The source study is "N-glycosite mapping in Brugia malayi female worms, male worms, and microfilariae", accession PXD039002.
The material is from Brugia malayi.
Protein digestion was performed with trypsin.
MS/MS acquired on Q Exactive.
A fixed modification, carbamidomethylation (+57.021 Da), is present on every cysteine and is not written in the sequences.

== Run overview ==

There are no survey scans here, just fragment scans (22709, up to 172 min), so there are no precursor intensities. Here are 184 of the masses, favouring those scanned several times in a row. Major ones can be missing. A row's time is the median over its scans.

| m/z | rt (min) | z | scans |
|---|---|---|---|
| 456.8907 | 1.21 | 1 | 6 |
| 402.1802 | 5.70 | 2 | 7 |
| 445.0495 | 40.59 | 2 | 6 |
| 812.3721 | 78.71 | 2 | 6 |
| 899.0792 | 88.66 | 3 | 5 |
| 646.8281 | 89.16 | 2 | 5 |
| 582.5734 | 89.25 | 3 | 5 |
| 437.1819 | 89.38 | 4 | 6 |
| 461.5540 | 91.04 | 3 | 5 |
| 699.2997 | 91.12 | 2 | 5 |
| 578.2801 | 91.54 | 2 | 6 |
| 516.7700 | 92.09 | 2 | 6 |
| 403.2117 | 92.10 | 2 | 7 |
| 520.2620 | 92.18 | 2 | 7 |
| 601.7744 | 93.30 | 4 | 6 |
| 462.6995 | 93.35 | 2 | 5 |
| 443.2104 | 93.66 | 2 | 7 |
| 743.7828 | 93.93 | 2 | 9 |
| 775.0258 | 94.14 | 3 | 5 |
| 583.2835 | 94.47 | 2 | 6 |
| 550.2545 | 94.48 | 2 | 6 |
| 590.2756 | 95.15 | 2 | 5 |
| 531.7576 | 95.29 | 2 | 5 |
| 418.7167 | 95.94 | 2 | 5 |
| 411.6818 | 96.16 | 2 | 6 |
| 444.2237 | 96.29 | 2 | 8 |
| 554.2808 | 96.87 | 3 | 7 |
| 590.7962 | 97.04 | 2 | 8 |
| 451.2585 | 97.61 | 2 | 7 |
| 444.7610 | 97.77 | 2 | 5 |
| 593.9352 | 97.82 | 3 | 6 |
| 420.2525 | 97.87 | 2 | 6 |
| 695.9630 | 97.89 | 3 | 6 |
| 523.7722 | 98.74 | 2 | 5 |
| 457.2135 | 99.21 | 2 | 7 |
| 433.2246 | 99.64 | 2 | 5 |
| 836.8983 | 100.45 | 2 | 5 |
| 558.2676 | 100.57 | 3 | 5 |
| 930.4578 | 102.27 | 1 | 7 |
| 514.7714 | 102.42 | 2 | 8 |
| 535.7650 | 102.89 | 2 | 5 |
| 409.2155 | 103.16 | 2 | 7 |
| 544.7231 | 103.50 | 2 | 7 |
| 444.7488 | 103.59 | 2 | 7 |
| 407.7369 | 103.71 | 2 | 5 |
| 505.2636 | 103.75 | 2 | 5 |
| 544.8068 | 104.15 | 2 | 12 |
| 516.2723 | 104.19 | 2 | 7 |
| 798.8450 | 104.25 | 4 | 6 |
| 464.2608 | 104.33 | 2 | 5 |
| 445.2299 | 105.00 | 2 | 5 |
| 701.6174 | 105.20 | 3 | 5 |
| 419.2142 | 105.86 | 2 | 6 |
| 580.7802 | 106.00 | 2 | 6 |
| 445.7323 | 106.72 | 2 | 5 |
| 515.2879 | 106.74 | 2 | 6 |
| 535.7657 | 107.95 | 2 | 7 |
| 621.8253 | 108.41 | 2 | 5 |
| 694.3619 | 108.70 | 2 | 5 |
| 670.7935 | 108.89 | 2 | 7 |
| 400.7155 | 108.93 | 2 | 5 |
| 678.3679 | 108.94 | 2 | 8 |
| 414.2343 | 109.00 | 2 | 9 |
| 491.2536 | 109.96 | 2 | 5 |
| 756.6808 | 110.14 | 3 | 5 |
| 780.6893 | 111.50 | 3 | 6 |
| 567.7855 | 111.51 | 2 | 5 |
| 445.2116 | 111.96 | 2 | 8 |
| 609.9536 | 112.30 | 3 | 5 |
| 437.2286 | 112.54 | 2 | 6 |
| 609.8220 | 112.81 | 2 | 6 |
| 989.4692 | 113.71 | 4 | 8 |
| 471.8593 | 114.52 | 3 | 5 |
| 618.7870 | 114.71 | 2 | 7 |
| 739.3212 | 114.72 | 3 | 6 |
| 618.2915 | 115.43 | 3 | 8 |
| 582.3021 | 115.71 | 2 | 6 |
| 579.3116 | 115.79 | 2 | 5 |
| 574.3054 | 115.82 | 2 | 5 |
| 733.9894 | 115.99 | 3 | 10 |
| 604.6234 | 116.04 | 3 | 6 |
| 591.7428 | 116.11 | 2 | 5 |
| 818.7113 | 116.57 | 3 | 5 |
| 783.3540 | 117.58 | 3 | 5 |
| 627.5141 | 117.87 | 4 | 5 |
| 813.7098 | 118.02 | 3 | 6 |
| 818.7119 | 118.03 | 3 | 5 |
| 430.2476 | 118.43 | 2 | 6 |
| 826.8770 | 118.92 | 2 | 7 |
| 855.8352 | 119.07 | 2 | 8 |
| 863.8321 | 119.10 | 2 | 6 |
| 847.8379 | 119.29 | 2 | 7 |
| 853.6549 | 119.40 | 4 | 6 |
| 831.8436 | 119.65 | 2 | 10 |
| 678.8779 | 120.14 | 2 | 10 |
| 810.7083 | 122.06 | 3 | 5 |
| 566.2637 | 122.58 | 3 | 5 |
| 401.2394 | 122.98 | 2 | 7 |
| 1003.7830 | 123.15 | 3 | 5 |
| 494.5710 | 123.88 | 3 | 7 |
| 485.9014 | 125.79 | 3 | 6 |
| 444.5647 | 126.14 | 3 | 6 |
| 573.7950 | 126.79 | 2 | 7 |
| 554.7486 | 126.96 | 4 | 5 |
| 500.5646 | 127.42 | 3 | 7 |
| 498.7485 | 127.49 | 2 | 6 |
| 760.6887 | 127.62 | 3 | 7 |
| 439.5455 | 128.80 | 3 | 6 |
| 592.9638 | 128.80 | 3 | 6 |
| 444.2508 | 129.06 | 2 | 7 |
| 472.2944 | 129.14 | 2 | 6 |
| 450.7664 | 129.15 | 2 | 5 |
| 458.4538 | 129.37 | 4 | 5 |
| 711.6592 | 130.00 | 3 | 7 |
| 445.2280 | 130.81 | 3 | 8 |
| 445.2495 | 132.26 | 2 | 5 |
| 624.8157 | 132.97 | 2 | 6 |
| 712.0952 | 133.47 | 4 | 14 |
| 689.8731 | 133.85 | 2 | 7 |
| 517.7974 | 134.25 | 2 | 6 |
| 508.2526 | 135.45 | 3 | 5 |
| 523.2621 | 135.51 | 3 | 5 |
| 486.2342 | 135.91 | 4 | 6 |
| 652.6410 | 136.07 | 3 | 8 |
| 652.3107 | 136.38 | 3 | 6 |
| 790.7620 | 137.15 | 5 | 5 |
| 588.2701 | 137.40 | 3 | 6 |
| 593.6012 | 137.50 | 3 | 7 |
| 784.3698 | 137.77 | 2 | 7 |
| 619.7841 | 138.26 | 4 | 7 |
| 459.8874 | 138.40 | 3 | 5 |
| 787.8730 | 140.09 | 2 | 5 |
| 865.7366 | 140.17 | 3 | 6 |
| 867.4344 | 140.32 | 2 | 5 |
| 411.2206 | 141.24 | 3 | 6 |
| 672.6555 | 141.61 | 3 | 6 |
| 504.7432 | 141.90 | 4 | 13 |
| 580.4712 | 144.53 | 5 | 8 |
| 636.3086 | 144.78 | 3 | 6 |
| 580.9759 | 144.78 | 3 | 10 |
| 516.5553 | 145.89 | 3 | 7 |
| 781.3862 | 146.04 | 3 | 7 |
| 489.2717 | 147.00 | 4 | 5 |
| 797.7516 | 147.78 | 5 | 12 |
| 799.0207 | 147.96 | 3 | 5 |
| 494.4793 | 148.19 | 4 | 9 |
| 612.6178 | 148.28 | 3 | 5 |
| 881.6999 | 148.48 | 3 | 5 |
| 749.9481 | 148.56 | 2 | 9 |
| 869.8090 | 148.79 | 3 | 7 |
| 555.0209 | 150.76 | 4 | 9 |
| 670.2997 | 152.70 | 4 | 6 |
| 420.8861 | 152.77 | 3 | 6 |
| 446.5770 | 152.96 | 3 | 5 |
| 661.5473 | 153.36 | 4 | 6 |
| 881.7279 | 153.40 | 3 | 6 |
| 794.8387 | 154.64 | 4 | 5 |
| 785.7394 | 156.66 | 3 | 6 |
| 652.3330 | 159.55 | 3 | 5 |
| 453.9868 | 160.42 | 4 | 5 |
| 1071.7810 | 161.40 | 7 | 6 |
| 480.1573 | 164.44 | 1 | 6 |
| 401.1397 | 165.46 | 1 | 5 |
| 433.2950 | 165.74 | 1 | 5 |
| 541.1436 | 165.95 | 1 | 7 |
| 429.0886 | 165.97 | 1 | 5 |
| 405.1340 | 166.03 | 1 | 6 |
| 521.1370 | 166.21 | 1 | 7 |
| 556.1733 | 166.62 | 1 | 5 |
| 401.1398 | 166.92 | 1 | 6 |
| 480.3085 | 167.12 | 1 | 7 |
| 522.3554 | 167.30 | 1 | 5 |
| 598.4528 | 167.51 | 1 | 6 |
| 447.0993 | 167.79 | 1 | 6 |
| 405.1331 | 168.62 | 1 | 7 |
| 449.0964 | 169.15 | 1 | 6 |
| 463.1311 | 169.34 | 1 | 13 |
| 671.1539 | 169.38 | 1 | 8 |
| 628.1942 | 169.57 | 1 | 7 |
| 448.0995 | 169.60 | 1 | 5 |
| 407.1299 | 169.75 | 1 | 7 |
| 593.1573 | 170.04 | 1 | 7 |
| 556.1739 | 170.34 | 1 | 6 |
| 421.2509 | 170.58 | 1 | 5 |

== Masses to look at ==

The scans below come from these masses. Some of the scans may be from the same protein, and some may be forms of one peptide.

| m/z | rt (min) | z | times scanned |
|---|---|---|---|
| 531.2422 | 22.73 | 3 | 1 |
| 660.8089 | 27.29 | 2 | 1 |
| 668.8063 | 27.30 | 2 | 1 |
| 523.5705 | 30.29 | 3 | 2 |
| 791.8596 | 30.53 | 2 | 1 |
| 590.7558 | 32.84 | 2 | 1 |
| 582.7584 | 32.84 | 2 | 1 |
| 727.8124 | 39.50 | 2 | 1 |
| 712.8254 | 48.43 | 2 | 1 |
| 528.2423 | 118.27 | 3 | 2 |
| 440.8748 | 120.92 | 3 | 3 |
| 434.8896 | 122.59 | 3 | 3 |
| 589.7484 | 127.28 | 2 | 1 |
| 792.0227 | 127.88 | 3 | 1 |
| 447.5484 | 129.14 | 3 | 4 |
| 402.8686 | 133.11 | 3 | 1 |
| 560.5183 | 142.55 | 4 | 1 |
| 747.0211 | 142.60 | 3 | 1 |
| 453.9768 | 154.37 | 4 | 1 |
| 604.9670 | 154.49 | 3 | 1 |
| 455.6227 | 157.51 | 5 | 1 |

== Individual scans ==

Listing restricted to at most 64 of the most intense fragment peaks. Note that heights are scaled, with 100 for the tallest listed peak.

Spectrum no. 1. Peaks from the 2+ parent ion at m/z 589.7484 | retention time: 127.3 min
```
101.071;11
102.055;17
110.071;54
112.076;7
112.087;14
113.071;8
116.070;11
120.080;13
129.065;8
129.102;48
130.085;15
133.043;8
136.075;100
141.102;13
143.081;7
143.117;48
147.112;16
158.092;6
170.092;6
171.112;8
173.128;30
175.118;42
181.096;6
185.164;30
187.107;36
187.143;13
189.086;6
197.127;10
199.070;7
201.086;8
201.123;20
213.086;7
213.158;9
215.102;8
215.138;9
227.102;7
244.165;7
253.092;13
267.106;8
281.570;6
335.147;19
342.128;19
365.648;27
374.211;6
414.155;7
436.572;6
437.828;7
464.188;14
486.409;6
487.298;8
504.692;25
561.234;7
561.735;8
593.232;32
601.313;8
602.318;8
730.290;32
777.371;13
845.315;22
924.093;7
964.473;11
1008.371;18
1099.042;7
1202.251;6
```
Top candidate: GLYDHEECR
Posterior probability: 99%
Fragment assignments:
102.055 imm E
110.071 imm H
112.087 imm R-NH3
133.043 imm C(cam)
136.075 imm Y
143.117 a2
158.092 y1-NH3
171.112 b2
175.118 y1
253.092 int. DH
267.106 int. HE
335.147 y2
365.648 y5 2+
414.155 y6-H2O 2+
464.188 y3
504.692 y7 2+
561.234 y8 2+
561.735 y8 2+ M+1
593.232 y4
730.290 y5
845.315 y6
1008.371 y7

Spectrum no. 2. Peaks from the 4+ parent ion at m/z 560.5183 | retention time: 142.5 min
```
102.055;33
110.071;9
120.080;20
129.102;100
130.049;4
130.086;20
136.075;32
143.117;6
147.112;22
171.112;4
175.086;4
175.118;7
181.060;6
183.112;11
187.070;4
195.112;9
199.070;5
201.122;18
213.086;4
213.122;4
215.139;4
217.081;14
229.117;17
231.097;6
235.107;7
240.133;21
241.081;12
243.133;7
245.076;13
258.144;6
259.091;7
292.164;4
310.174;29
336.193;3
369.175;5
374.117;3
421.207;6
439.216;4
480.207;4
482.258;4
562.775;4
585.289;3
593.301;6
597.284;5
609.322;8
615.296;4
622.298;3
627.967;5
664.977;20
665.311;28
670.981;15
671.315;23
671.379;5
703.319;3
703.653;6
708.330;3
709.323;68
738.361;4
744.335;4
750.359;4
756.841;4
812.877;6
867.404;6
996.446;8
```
Top candidate: LDEEKLEEEKEEEGLEYK
Posterior probability: 99%
Fragment assignments:
102.055 imm E
129.102 y1-H2O
130.086 y1-NH3
136.075 imm Y
147.112 y1
201.122 a2
229.117 b2
292.164 y2-H2O
310.174 y2
374.117 int. DEE
421.207 y3-H2O
439.216 y3
562.775 y9 2+
597.284 b5-H2O
609.322 y5
615.296 b5
622.298 b10 2+
627.967 y15 3+
670.981 y16 3+
671.315 y16 3+ M+1
709.323 y17 3+
738.361 y6
812.877 y13 2+
867.404 y7
996.446 y8

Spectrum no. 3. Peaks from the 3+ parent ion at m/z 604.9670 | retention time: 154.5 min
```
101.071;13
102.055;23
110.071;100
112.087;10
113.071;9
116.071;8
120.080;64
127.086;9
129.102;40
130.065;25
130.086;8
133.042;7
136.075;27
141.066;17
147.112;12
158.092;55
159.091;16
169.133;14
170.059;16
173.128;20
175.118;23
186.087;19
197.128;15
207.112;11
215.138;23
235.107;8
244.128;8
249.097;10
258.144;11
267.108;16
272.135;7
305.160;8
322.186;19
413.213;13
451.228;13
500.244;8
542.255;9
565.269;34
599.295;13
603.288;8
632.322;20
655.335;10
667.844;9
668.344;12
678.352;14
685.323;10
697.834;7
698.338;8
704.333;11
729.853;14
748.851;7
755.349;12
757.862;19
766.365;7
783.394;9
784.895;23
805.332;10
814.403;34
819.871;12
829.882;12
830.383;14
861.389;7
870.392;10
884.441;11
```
Top candidate: NAIDRDPFTQLEHEK
Posterior probability: 99%
Fragment assignments:
101.071 imm Q
102.055 imm E
110.071 imm H
112.087 imm R-NH3
120.080 imm F
129.102 y1-H2O
130.086 y1-NH3
147.112 y1
158.092 a2
186.087 b2
207.112 y3 2+
258.144 y2-H2O
413.213 y3
500.244 int. IDRD
542.255 y4
599.295 precursor-NH3 3+
655.335 y5
685.323 b6
748.851 y12-H2O 2+
757.862 y12 2+
766.365 y6-NH3
783.394 y6
814.403 y13 2+
884.441 y7

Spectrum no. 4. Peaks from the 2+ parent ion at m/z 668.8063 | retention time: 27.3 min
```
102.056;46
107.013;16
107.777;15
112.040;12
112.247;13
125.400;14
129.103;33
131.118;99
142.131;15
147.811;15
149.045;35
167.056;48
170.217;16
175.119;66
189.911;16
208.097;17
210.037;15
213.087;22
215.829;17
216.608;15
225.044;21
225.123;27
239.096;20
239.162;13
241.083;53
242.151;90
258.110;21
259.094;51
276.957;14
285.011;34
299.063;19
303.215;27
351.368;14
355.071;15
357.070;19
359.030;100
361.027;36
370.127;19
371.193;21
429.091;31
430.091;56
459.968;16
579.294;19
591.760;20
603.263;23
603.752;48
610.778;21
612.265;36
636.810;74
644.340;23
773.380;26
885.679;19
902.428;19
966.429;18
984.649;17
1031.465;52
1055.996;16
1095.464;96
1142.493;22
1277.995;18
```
Top candidate: IQEEEEEM(+15.99)KR
Posterior probability: 99%
Fragment assignments:
102.056 imm E
175.119 y1
225.123 b2-NH3
242.151 b2
303.215 y2
371.193 b3
579.294 y4
603.263 y9-H2O 2+
603.752 y9-NH3 2+
612.265 y9 2+
636.810 precursor-CH4SO 2+
644.340 y5-CH4SO
773.380 y6-CH4SO
902.428 y7-CH4SO
966.429 y7
1031.465 y8-CH4SO
1095.464 y8

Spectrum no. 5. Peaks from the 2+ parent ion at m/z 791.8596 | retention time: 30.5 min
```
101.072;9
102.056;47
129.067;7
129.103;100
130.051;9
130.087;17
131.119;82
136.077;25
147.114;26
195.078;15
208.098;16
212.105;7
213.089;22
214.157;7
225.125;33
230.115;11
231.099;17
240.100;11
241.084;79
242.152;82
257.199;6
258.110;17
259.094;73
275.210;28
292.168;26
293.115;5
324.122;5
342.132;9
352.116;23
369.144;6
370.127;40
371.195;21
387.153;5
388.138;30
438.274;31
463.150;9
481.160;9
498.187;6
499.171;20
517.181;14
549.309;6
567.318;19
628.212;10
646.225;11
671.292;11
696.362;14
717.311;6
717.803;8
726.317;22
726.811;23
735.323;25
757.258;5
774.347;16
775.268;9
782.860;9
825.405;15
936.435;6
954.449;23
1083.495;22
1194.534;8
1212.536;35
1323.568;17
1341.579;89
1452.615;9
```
Top candidate: IQEEEEEEEYKK
Posterior probability: 99%
Fragment assignments:
101.072 imm Q
102.056 imm E
129.103 y1-H2O
130.087 y1-NH3
136.077 imm Y
147.114 y1
214.157 a2
225.125 b2-NH3
230.115 int. QE-CO
231.099 int. EE-CO
240.100 int. QE-H2O
241.084 int. EE-H2O
242.152 b2
257.199 y2-H2O
258.110 int. QE
259.094 int. EE
275.210 y2
292.168 int. YK
293.115 int. EY
369.144 int. QEE-H2O
370.127 int. EEE-H2O
371.195 b3
387.153 int. QEE
388.138 int. EEE
438.274 y3
517.181 int. EEEE
549.309 y4-H2O
567.318 y4
671.292 y10 2+
696.362 y5
726.317 y11-H2O 2+
726.811 y11-NH3 2+
735.323 y11 2+
782.860 precursor-H2O 2+
825.405 y6
936.435 y7-H2O
954.449 y7
1083.495 y8
1194.534 y9-H2O
1212.536 y9
1323.568 y10-H2O
1341.579 y10
1452.615 y11-NH3

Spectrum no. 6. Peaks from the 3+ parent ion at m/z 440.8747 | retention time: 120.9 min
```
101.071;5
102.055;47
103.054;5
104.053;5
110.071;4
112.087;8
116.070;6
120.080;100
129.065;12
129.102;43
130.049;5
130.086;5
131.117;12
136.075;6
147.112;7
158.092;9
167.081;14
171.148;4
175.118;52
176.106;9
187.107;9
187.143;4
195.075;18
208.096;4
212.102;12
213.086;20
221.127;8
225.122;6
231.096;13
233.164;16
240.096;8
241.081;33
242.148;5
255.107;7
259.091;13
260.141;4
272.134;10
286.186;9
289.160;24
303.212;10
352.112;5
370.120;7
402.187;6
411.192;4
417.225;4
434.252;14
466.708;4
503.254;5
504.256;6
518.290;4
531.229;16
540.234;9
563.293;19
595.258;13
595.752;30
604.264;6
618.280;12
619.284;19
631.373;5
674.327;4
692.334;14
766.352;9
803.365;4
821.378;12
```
Against scan 4, the neutral mass is about 16.00 Da lighter. Recurring here: scan 4's b2, y1 and y2. Moved by the same mass, divided by the ion's charge: scan 4's y4 to 563.293, y9 2+ to 604.264.
Top candidate: IQEEEEEMKR
Posterior probability: 99%
Fragment assignments:
101.071 imm Q
102.055 imm E
104.053 imm M
112.087 imm R-NH3
158.092 y1-NH3
175.118 y1
225.122 b2-NH3
242.148 b2
286.186 y2-NH3
303.212 y2
402.187 y6-H2O 2+
411.192 y6 2+
417.225 y3-NH3
434.252 y3
466.708 y7-H2O 2+
531.229 y8-H2O 2+
540.234 y8 2+
563.293 y4
595.258 y9-H2O 2+
595.752 y9-NH3 2+
604.264 y9 2+
674.327 y5-H2O
692.334 y5
803.365 y6-H2O
821.378 y6

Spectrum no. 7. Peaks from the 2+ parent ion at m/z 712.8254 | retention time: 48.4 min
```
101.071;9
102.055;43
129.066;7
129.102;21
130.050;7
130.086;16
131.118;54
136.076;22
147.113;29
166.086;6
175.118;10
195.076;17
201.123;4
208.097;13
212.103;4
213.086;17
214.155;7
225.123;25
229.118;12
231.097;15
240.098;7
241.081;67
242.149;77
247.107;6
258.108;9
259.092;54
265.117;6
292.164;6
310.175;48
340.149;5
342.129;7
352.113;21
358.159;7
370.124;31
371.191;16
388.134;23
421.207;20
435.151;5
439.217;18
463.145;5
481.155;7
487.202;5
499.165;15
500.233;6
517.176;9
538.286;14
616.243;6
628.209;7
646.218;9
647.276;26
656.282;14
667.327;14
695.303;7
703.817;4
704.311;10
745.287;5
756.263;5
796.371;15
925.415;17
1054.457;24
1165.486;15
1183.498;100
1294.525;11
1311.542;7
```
Top candidate: IQEEEEEVEYK
Posterior probability: 95%
Fragment assignments:
101.071 imm Q
102.055 imm E
129.102 y1-H2O
130.086 y1-NH3
136.076 imm Y
147.113 y1
201.123 int. EV-CO
214.155 a2
225.123 b2-NH3
229.118 int. EV
231.097 int. EE-CO
240.098 int. QE-H2O
241.081 int. EE-H2O
242.149 b2
258.108 int. QE
259.092 int. EE
292.164 y2-H2O
310.175 y2
340.149 int. EEV-H2O
358.159 int. EEV
370.124 int. EEE-H2O
371.191 b3
388.134 int. EEE
421.207 y3-H2O
439.217 y3
487.202 int. EEEV
500.233 b4
517.176 int. EEEE
538.286 y4
647.276 y10-H2O 2+
656.282 y10 2+
667.327 y5
703.817 precursor-H2O 2+
704.311 precursor-NH3 2+
796.371 y6
925.415 y7
1054.457 y8
1165.486 y9-H2O
1183.498 y9
1294.525 y10-NH3

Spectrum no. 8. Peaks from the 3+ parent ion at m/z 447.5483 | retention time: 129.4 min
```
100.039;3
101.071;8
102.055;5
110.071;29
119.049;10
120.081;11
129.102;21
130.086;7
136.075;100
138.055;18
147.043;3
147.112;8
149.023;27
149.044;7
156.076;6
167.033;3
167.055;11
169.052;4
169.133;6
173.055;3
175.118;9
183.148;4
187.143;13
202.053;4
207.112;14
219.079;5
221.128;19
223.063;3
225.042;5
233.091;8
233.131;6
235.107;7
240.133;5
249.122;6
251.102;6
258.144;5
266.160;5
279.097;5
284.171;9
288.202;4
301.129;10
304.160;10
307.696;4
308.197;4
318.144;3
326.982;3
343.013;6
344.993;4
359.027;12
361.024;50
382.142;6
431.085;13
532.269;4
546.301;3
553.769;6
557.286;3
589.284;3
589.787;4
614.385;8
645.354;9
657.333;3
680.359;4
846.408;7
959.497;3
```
Top candidate: YAM(+15.99)IGDQVYHK
Posterior probability: 99%
Fragment assignments:
101.071 imm Q
110.071 imm H
129.102 y1-H2O
130.086 y1-NH3
136.075 imm Y
147.112 y1
207.112 a2
235.107 b2
266.160 y2-H2O
284.171 y2
318.144 b3-CH4SO
382.142 b3
546.301 y4
553.769 y9 2+
557.286 y10-CH4SO 2+
589.284 y10 2+
589.787 y10 2+ M+1
657.333 y5-NH3
846.408 y7
959.497 y8

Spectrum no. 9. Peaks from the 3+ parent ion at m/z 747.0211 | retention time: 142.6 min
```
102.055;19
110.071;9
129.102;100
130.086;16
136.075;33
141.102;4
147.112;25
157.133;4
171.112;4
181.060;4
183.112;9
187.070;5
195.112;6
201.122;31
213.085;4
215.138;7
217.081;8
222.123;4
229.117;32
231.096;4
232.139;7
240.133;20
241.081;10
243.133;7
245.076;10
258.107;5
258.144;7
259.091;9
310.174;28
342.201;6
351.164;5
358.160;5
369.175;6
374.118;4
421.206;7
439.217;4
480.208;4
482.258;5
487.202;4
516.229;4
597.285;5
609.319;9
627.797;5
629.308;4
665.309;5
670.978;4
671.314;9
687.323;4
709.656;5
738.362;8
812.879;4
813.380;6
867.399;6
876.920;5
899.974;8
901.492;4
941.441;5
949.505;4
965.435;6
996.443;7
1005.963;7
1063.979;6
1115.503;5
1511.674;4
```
The same neutral mass as scan 2, at another charge and at about the same time. Recurring here: that scan's y2, y3, y5, y6, y7, y8, y13 2+ and y16 3+.
Top candidate: LDEEKLEEEKEEEGLEYK
Posterior probability: 99%
Fragment assignments:
102.055 imm E
129.102 y1-H2O
130.086 y1-NH3
136.075 imm Y
147.112 y1
171.112 int. GL
187.070 int. EG
201.122 a2
215.138 int. LE-CO
217.081 int. DE-CO
229.117 b2
231.096 int. EE-CO
240.133 int. EK-H2O
241.081 int. EE-H2O
243.133 int. LE
245.076 int. DE
258.144 int. EK
259.091 int. EE
310.174 y2
358.160 b3
374.118 int. DEE
421.206 y3-H2O
439.217 y3
487.202 b4
516.229 int. EEEK
597.285 b5-H2O
609.319 y5
670.978 y16 3+
671.314 y16 3+ M+1
738.362 y6
812.879 y13 2+
813.380 y13 2+ M+1
867.399 y7
876.920 y14 2+
941.441 y15 2+
965.435 b16 2+
996.443 y8
1005.963 y16 2+
1115.503 b9
1511.674 y12

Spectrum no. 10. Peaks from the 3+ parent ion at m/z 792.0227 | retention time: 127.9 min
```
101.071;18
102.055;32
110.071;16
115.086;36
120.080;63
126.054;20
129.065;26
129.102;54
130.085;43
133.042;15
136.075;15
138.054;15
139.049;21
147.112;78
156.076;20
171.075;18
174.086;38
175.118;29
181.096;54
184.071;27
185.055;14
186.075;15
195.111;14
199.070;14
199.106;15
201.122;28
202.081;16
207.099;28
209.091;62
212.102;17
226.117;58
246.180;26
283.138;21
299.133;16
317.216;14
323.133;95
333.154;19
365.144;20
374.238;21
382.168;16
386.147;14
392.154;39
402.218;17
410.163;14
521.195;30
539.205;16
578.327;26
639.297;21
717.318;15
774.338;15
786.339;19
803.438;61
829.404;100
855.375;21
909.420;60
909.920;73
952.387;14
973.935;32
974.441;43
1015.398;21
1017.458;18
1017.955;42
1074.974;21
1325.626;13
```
Top candidate: EPNSECPRPQCSEPQGFGAVK
Posterior probability: 99%
Fragment assignments:
101.071 imm Q
102.055 a1
120.080 imm F
129.065 int. GA
129.102 y1-H2O
130.085 y1-NH3
133.042 imm C(cam)
147.112 y1
174.086 int. NS-CO
184.071 int. NS-H2O
199.106 a2
202.081 int. NS
209.091 b2-H2O
212.102 int. PN
226.117 int. PQ
246.180 y2
283.138 int. PQG
299.133 int. PNS
317.216 y3
323.133 b3-H2O
333.154 int. QGF
374.238 y4
386.147 int. PQC
402.218 y8 2+
410.163 b4-H2O
539.205 b5-H2O
578.327 y6
639.297 int. PRPQC
786.339 precursor-NH3 3+
803.438 y8
829.404 y15 2+
909.420 y16 2+
909.920 y16 2+ M+1
952.387 b8-H2O
973.935 y17 2+
974.441 y17 2+ M+1
1017.458 y18 2+
1017.955 y18 2+ M+1

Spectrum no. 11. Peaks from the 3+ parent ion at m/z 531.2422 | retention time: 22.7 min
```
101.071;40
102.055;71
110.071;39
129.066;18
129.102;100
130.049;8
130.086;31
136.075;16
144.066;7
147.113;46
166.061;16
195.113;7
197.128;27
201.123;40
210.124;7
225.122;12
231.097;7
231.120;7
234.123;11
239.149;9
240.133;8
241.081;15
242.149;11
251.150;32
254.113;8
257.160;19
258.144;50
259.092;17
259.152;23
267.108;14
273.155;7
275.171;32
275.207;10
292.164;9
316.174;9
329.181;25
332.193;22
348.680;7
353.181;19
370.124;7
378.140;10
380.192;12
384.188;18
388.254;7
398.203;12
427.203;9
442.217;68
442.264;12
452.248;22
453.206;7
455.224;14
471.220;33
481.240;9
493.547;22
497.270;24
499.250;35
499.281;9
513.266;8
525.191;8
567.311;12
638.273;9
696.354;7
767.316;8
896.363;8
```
Top candidate: IHEEEEEEEYKK
Posterior probability: 99%
Fragment assignments:
102.055 imm E
110.071 imm H
129.102 y1-H2O
130.086 y1-NH3
136.075 imm Y
147.113 y1
251.150 b2
275.207 y2
348.680 y5 2+
380.192 b3
493.547 y11 3+
567.311 y4
638.273 b5
696.354 y5
767.316 b6
896.363 b7

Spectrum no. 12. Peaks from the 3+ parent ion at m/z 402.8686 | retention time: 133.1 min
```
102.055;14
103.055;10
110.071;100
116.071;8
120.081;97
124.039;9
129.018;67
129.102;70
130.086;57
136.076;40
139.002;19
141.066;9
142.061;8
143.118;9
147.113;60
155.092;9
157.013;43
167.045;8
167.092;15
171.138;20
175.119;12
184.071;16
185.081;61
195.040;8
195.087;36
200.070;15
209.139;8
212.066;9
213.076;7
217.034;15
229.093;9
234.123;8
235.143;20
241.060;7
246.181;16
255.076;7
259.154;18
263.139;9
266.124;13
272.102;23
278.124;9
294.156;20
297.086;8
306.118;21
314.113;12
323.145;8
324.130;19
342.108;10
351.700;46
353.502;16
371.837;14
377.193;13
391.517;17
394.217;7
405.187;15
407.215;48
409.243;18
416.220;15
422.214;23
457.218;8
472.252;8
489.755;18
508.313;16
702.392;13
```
Top candidate: NNFEGHVYVK
Posterior probability: 99%
Fragment assignments:
102.055 imm E
110.071 imm H
120.081 imm F
129.102 y1-H2O
130.086 y1-NH3
136.076 imm Y
147.113 y1
167.092 int. GH-CO
195.087 int. GH
212.066 b2-NH3
229.093 b2
235.143 int. VY-CO
246.181 y2
263.139 int. VY
294.156 int. GHV
306.118 int. EGH-H2O
324.130 int. EGH
351.700 y6 2+
407.215 y7-H2O 2+
409.243 y3
416.220 y7 2+
457.218 int. GHVY
489.755 y8 2+
508.313 y4
702.392 y6

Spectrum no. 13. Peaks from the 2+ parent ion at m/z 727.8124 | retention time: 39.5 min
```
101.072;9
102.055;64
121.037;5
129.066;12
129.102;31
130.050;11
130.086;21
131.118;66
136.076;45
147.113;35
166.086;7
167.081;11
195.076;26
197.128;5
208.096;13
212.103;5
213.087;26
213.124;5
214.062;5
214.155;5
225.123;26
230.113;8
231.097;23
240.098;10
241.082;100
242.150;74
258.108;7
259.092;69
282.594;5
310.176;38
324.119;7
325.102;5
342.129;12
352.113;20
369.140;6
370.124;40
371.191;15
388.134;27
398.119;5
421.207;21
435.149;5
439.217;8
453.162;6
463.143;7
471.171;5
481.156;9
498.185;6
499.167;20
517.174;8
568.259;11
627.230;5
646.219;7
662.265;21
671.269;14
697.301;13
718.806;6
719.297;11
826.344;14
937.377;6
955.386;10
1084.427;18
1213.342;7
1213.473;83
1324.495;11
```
Compared with scan 5, this peptide measures about 128.09 Da lighter. The peaks in common include that scan's b2, b3 and y1. Moved by the same mass: scan 5's y3 to 310.176 (y2 here), y4 to 439.217 (y3 here), y5 to 568.259 (y4 here), y6 to 697.301 (y5 here), y7 to 826.344 (y6 here).
Top candidate: IQEEEEEEEYK
Posterior probability: 99%
Fragment assignments:
101.072 imm Q
102.055 imm E
129.102 y1-H2O
130.086 y1-NH3
136.076 imm Y
147.113 y1
214.155 a2
225.123 b2-NH3
230.113 int. QE-CO
231.097 int. EE-CO
240.098 int. QE-H2O
241.082 int. EE-H2O
242.150 b2
258.108 int. QE
259.092 int. EE
310.176 y2
370.124 int. EEE-H2O
371.191 b3
388.134 int. EEE
421.207 y3-H2O
439.217 y3
517.174 int. EEEE
568.259 y4
662.265 y10-H2O 2+
671.269 y10 2+
697.301 y5
718.806 precursor-H2O 2+
719.297 precursor-NH3 2+
826.344 y6
937.377 y7-H2O
955.386 y7
1084.427 y8
1213.473 y9
1324.495 y10-NH3

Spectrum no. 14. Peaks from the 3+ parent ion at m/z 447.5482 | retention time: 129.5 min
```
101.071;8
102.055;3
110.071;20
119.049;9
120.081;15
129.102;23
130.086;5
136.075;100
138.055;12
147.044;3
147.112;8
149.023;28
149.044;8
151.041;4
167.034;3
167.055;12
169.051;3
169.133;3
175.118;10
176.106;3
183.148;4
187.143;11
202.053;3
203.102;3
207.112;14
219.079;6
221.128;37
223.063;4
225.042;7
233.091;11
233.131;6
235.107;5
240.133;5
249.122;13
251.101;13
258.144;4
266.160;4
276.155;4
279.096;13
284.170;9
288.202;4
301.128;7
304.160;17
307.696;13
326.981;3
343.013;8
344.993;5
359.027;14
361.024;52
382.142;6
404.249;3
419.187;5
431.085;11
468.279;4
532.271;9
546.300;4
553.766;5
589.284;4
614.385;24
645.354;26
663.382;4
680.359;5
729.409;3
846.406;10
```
The same precursor as scan 8 and at about the same time. The peaks in common include scan 8's b2, b3, y1, y2, y4, y7, y9 2+ and y10 2+.
Top candidate: YAM(+15.99)IGDQVYHK
Posterior probability: 99%
Fragment assignments:
101.071 imm Q
110.071 imm H
129.102 y1-H2O
130.086 y1-NH3
136.075 imm Y
147.112 y1
207.112 a2
235.107 b2
266.160 y2-H2O
284.170 y2
382.142 b3
546.300 y4
553.766 y9 2+
589.284 y10 2+
846.406 y7

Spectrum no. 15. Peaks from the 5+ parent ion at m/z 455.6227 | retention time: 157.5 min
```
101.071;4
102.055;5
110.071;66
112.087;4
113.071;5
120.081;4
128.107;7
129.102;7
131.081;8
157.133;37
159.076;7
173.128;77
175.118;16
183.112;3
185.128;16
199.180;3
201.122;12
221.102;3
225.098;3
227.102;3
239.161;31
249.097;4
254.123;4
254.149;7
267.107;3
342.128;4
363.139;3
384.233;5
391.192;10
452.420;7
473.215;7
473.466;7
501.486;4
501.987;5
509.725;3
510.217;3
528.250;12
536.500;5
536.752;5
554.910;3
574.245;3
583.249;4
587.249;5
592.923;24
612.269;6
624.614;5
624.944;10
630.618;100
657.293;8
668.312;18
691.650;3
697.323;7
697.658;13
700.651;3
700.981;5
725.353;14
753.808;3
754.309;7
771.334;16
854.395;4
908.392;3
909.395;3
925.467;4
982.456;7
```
Top candidate: LASILNRPEDEQHNEHSER
Posterior probability: 99%
Fragment assignments:
101.071 imm Q
102.055 imm E
110.071 imm H
112.087 imm R-NH3
131.081 int. AS-CO
157.133 a2
159.076 int. AS
173.128 int. SI-CO
175.118 y1
183.112 int. SI-H2O
185.128 b2
201.122 int. SI
225.098 int. HS
227.102 int. PE
249.097 int. EH-H2O
254.149 b3-H2O
267.107 int. EH
342.128 int. PED
384.233 int. LNR
391.192 y3
509.725 y8-H2O 2+
510.217 y8-NH3 2+
528.250 y4
554.910 y13 3+
574.245 y9-H2O 2+
583.249 y9 2+
592.923 y14 3+
630.618 y15 3+
657.293 y5
668.312 y16 3+
697.323 y17 3+
697.658 y17 3+ M+1
753.808 y12 2+
754.309 y6-NH3
771.334 y6
908.392 y7
909.395 y7 M+1

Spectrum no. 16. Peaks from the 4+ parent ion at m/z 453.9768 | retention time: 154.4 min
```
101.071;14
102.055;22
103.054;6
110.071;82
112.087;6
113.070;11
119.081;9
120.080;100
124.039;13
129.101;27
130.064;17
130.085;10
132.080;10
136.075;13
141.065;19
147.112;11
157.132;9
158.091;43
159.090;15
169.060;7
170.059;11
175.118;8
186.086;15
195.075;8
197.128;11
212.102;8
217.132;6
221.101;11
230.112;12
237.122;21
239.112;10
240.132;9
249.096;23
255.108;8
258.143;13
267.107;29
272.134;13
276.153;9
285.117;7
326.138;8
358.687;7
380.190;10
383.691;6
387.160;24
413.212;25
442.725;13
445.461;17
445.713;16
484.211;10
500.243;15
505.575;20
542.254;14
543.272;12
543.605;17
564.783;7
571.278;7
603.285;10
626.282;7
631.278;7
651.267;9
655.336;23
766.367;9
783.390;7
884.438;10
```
Same neutral mass as scan 3, in a different charge state and at about the same time. The peaks in common include that scan's b2, y1, y3, y4, y5, y6 and y7.
Top candidate: NAIDRDPFTQLEHEK
Posterior probability: 99%
Fragment assignments:
101.071 imm Q
102.055 imm E
110.071 imm H
112.087 imm R-NH3
120.080 imm F
129.101 y1-H2O
130.085 y1-NH3
147.112 y1
158.091 a2
169.060 b2-NH3
186.086 b2
212.102 int. TQ-H2O
230.112 int. TQ
239.112 int. EH-CO
249.096 int. EH-H2O
258.143 y2-H2O
267.107 int. EH
272.134 int. DR
276.153 y2
380.190 int. LEH
383.691 y6-NH3 2+
387.160 int. DRD
413.212 y3
442.725 y7 2+
484.211 int. DRDP
500.243 int. IDRD
505.575 y12 3+
542.254 y4
543.272 y13 3+
543.605 y13 3+ M+1
564.783 y9 2+
655.336 y5
766.367 y6-NH3
783.390 y6
884.438 y7

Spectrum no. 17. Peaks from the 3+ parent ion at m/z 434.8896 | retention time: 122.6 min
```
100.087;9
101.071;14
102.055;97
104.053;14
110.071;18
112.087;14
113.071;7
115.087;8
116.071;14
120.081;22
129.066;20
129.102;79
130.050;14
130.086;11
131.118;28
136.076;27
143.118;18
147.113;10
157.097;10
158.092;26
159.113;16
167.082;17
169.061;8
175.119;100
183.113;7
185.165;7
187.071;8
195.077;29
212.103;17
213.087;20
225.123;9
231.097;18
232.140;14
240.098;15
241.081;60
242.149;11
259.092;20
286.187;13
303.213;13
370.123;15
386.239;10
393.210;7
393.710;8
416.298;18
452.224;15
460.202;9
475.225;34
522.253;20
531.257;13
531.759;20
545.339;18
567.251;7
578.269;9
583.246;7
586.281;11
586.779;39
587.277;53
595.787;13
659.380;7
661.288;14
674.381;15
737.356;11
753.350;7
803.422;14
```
Top candidate: IQEEEEELKR
Posterior probability: 99%
Fragment assignments:
101.071 imm Q
102.055 imm E
112.087 imm R-NH3
158.092 y1-NH3
175.119 y1
225.123 b2-NH3
242.149 b2
286.187 y2-NH3
303.213 y2
393.210 y6-H2O 2+
416.298 y3
522.253 y8-H2O 2+
531.257 y8 2+
545.339 y4
586.281 y9-H2O 2+
586.779 y9-NH3 2+
587.277 y9-NH3 2+ M+1
674.381 y5
803.422 y6

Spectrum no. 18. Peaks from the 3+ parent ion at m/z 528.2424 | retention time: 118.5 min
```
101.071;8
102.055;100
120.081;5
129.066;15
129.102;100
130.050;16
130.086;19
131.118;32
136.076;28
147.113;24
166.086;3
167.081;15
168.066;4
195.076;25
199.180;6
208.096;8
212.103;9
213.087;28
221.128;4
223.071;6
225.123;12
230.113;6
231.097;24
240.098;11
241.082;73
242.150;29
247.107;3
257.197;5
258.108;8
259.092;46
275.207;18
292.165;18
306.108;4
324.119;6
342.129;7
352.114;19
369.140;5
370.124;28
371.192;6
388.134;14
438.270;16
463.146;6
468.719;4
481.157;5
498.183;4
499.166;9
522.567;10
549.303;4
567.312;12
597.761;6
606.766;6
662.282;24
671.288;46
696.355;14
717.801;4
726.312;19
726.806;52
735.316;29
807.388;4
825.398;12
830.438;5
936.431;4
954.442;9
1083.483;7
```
Same neutral mass as scan 5, in a different charge state, but 88 min later. Recurring here: that scan's y3, y4, y5, y6, y7, y8, y10 2+ and y11 2+.
Top candidate: IQEEEEEEEYKK
Posterior probability: 99%
Fragment assignments:
101.071 imm Q
102.055 imm E
129.102 y1-H2O
130.086 y1-NH3
136.076 imm Y
147.113 y1
225.123 b2-NH3
242.150 b2
257.197 y2-H2O
275.207 y2
370.124 int. EEE-H2O
371.192 b3
388.134 int. EEE
438.270 y3
468.719 y7-H2O 2+
522.567 precursor-NH3 3+
549.303 y4-H2O
567.312 y4
597.761 y9-H2O 2+
606.766 y9 2+
662.282 y10-H2O 2+
671.288 y10 2+
696.355 y5
726.312 y11-H2O 2+
726.806 y11-NH3 2+
735.316 y11 2+
807.388 y6-H2O
825.398 y6
936.431 y7-H2O
954.442 y7
1083.483 y8

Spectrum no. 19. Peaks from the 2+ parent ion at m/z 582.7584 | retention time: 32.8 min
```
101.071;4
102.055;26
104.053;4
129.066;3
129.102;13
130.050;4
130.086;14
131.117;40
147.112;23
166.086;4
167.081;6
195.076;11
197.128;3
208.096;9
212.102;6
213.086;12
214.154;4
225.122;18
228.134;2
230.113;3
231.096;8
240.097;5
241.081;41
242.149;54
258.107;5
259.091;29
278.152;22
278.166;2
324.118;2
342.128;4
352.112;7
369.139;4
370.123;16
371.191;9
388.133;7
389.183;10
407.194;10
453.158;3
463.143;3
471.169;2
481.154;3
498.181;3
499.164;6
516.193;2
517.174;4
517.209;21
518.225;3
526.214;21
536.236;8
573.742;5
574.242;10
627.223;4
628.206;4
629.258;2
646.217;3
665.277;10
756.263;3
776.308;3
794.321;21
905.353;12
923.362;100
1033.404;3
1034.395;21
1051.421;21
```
Compared with scan 6, the neutral mass is about 156.10 Da lighter. Shared peaks include scan 6's b2. Moved by the same mass: scan 6's y2 to 147.112 (y1 here), y3 to 278.152 (y2 here), y4 to 407.194 (y3 here), y5 to 536.236 (y4 here), y6 to 665.277 (y5 here).
Top candidate: IQEEEEEMK
Posterior probability: 99%
Fragment assignments:
101.071 imm Q
102.055 imm E
104.053 imm M
129.102 y1-H2O
130.086 y1-NH3
147.112 y1
214.154 a2
225.122 b2-NH3
230.113 int. QE-CO
231.096 int. EE-CO
240.097 int. QE-H2O
241.081 int. EE-H2O
242.149 b2
258.107 int. QE
259.091 int. EE
278.152 y2
370.123 int. EEE-H2O
371.191 b3
388.133 int. EEE
389.183 y3-H2O
407.194 y3
516.193 int. QEEE
517.174 int. EEEE
517.209 y8-H2O 2+
518.225 y4-H2O
526.214 y8 2+
536.236 y4
574.242 precursor-NH3 2+
665.277 y5
776.308 y6-H2O
794.321 y6
905.353 y7-H2O
923.362 y7
1033.404 y8-H2O
1034.395 y8-NH3
1051.421 y8

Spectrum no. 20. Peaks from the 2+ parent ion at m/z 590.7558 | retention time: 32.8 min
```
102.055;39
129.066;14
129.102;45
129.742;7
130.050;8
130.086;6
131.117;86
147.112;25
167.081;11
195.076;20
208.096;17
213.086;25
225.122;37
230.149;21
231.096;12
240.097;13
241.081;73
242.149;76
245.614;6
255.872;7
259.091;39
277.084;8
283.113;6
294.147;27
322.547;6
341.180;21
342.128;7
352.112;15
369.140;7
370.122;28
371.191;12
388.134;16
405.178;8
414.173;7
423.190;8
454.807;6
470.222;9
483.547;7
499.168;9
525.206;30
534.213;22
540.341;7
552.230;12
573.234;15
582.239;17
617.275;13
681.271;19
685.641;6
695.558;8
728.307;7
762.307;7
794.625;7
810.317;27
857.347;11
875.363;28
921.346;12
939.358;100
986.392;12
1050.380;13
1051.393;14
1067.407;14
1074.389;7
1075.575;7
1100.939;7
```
Against scan 19, this peptide measures about 15.99 Da heavier. The peaks in common include that scan's b2, b3 and y1. Moved by the same mass: that scan's y2 to 294.147, y3 to 423.190, y4 to 552.230, y5 to 681.271, y6 to 810.317.
Top candidate: IQEEEEEM(+15.99)K
Posterior probability: 99%
Fragment assignments:
102.055 imm E
129.102 y1-H2O
130.086 y1-NH3
147.112 y1
225.122 b2-NH3
230.149 y2-CH4SO
242.149 b2
294.147 y2
370.122 int. EEE-H2O
371.191 b3
388.134 int. EEE
405.178 y3-H2O
423.190 y3
525.206 y8-H2O 2+
534.213 y8 2+
552.230 y4
582.239 precursor-NH3 2+
617.275 y5-CH4SO
681.271 y5
810.317 y6
875.363 y7-CH4SO
921.346 y7-H2O
939.358 y7
1050.380 y8-NH3
1067.407 y8

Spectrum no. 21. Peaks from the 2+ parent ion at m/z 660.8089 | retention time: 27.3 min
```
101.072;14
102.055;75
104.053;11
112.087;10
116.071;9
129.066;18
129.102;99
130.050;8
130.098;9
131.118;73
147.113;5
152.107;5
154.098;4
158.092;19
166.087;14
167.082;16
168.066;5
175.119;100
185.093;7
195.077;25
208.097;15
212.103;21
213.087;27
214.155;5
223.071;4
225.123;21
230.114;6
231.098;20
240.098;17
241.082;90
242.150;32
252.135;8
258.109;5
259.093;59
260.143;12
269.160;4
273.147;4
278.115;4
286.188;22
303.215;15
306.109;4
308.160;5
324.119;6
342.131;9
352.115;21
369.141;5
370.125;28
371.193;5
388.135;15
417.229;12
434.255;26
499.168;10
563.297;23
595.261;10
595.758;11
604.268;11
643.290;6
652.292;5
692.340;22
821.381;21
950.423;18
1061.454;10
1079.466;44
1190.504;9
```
The same neutral mass as scan 6, in a different charge state, but 94 min earlier. Recurring here: that scan's b2, y1, y2, y3, y4, y5, y6 and y9 2+.
Top candidate: IQEEEEEMKR
Posterior probability: 99%
Fragment assignments:
101.072 imm Q
102.055 imm E
104.053 imm M
112.087 imm R-NH3
158.092 y1-NH3
175.119 y1
214.155 a2
225.123 b2-NH3
242.150 b2
286.188 y2-NH3
303.215 y2
370.125 int. EEE-H2O
371.193 b3
388.135 int. EEE
417.229 y3-NH3
434.255 y3
563.297 y4
595.261 y9-H2O 2+
595.758 y9-NH3 2+
604.268 y9 2+
652.292 precursor-NH3 2+
692.340 y5
821.381 y6
950.423 y7
1061.454 y8-H2O
1079.466 y8
1190.504 y9-NH3

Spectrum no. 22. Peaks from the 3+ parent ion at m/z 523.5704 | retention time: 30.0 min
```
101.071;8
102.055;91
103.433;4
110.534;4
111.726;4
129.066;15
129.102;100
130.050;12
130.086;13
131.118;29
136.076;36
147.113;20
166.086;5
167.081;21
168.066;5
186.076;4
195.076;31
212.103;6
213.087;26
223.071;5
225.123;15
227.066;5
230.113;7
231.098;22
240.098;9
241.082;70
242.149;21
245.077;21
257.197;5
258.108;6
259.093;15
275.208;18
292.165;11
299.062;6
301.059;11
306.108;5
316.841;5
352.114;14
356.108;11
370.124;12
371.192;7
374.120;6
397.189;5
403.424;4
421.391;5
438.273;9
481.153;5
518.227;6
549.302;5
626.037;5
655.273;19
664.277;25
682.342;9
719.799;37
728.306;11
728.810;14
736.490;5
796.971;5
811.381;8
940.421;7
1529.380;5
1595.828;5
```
Top candidate: IQEEEEEDEYKK
Posterior probability: 99%
Fragment assignments:
101.071 imm Q
102.055 imm E
129.102 y1-H2O
130.086 y1-NH3
136.076 imm Y
147.113 y1
225.123 b2-NH3
242.149 b2
257.197 y2-H2O
275.208 y2
356.108 int. EED-H2O
371.192 b3
374.120 int. EED
397.189 y6-H2O 2+
438.273 y3
549.302 y4-H2O
655.273 y10-H2O 2+
664.277 y10 2+
682.342 y5
719.799 y11-NH3 2+
728.306 y11 2+
728.810 y11 2+ M+1
811.381 y6
940.421 y7

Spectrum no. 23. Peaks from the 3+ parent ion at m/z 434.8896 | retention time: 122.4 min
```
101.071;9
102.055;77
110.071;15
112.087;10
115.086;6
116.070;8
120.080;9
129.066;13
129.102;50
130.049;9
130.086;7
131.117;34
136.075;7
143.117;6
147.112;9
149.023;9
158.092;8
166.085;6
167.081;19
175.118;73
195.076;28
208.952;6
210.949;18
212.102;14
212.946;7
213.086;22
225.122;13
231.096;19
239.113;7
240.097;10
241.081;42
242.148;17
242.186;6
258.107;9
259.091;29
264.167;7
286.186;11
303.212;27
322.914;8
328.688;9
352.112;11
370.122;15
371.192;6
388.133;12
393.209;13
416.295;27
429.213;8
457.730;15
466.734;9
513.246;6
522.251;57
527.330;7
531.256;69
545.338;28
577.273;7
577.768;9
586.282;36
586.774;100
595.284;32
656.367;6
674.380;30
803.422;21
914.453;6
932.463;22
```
Same precursor as scan 17 and at about the same time. Recurring here: that scan's b2, y1, y2, y3, y4, y5, y6 and y8 2+.
Top candidate: IQEEEEELKR
Posterior probability: 99%
Fragment assignments:
101.071 imm Q
102.055 imm E
112.087 imm R-NH3
158.092 y1-NH3
175.118 y1
225.122 b2-NH3
231.096 int. EE-CO
240.097 int. QE-H2O
241.081 int. EE-H2O
242.148 b2
242.186 int. LK
258.107 int. QE
259.091 int. EE
264.167 y4-H2O 2+
286.186 y2-NH3
303.212 y2
328.688 y5-H2O 2+
370.122 int. EEE-H2O
371.192 b3
388.133 int. EEE
393.209 y6-H2O 2+
416.295 y3
429.213 precursor-NH3 3+
457.730 y7-H2O 2+
466.734 y7 2+
522.251 y8-H2O 2+
527.330 y4-H2O
531.256 y8 2+
545.338 y4
586.282 y9-H2O 2+
586.774 y9-NH3 2+
595.284 y9 2+
656.367 y5-H2O
674.380 y5
803.422 y6
914.453 y7-H2O
932.463 y7

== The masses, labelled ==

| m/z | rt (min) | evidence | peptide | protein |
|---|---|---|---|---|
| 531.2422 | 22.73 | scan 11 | IHEEEEEEEYKK | Bma-dpy-6 |
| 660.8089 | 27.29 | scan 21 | IQEEEEEMKR | Bma-dpy-6 |
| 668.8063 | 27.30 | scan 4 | IQEEEEEM(+15.99)KR | Bma-dpy-6 |
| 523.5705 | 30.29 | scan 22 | IQEEEEEDEYKK | a variant or close relative of Bma-dpy-6 |
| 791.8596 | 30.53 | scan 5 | IQEEEEEEEYKK | Bma-dpy-6 |
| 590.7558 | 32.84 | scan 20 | IQEEEEEM(+15.99)K | Bma-dpy-6 |
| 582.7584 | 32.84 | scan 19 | IQEEEEEMK | Bma-dpy-6 |
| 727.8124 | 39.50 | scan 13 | IQEEEEEEEYK | Bma-dpy-6 |
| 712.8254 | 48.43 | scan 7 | IQEEEEEVEYK | Bma-dpy-6 |
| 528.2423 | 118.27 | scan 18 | IQEEEEEEEYKK | Bma-dpy-6 |
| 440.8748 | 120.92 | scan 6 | IQEEEEEMKR | Bma-dpy-6 |
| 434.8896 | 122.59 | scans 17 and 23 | IQEEEEELKR | Bma-dpy-6 |
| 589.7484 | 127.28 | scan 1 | GLYDHEECR | Bm5274 (A0A0H5S905) |
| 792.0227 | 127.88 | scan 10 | EPNSECPRPQCSEPQGFGAVK | Bm5274 (A0A0H5S905) |
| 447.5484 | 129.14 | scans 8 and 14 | YAM(+15.99)IGDQVYHK | Bm5274 (A0A0H5S905) |
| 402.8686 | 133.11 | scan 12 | NNFEGHVYVK | Bm5274 (A0A0H5S905) |
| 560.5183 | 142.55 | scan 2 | LDEEKLEEEKEEEGLEYK | Bma-dpy-6 |
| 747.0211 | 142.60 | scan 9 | LDEEKLEEEKEEEGLEYK | Bma-dpy-6 |
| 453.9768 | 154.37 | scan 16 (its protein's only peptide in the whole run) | NAIDRDPFTQLEHEK | Bma-unc-59 (rests on one peptide) |
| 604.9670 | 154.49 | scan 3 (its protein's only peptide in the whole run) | NAIDRDPFTQLEHEK | Bma-unc-59 (rests on one peptide) |
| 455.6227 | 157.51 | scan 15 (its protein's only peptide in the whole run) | LASILNRPEDEQHNEHSER | aralkylamine N-acetyltransferase (A0A5S6PP86) (rests on one peptide) |

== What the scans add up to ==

- Scans 1, 8, 10, 12 and 14: 4 peptides of Bm5274 (Bm5274, A0A0H5S905). These scans cover residues 50-68, 173-183 and 264-284 of its 394 residues.
- Scans 2, 4, 5, 6, 7, 9, 11, 13, 17, 18, 19, 20, 21, 22 and 23: 9 peptides of BMA-DPY-6 (Bma-dpy-6, A0A0J9Y2Q0) or of its close relatives.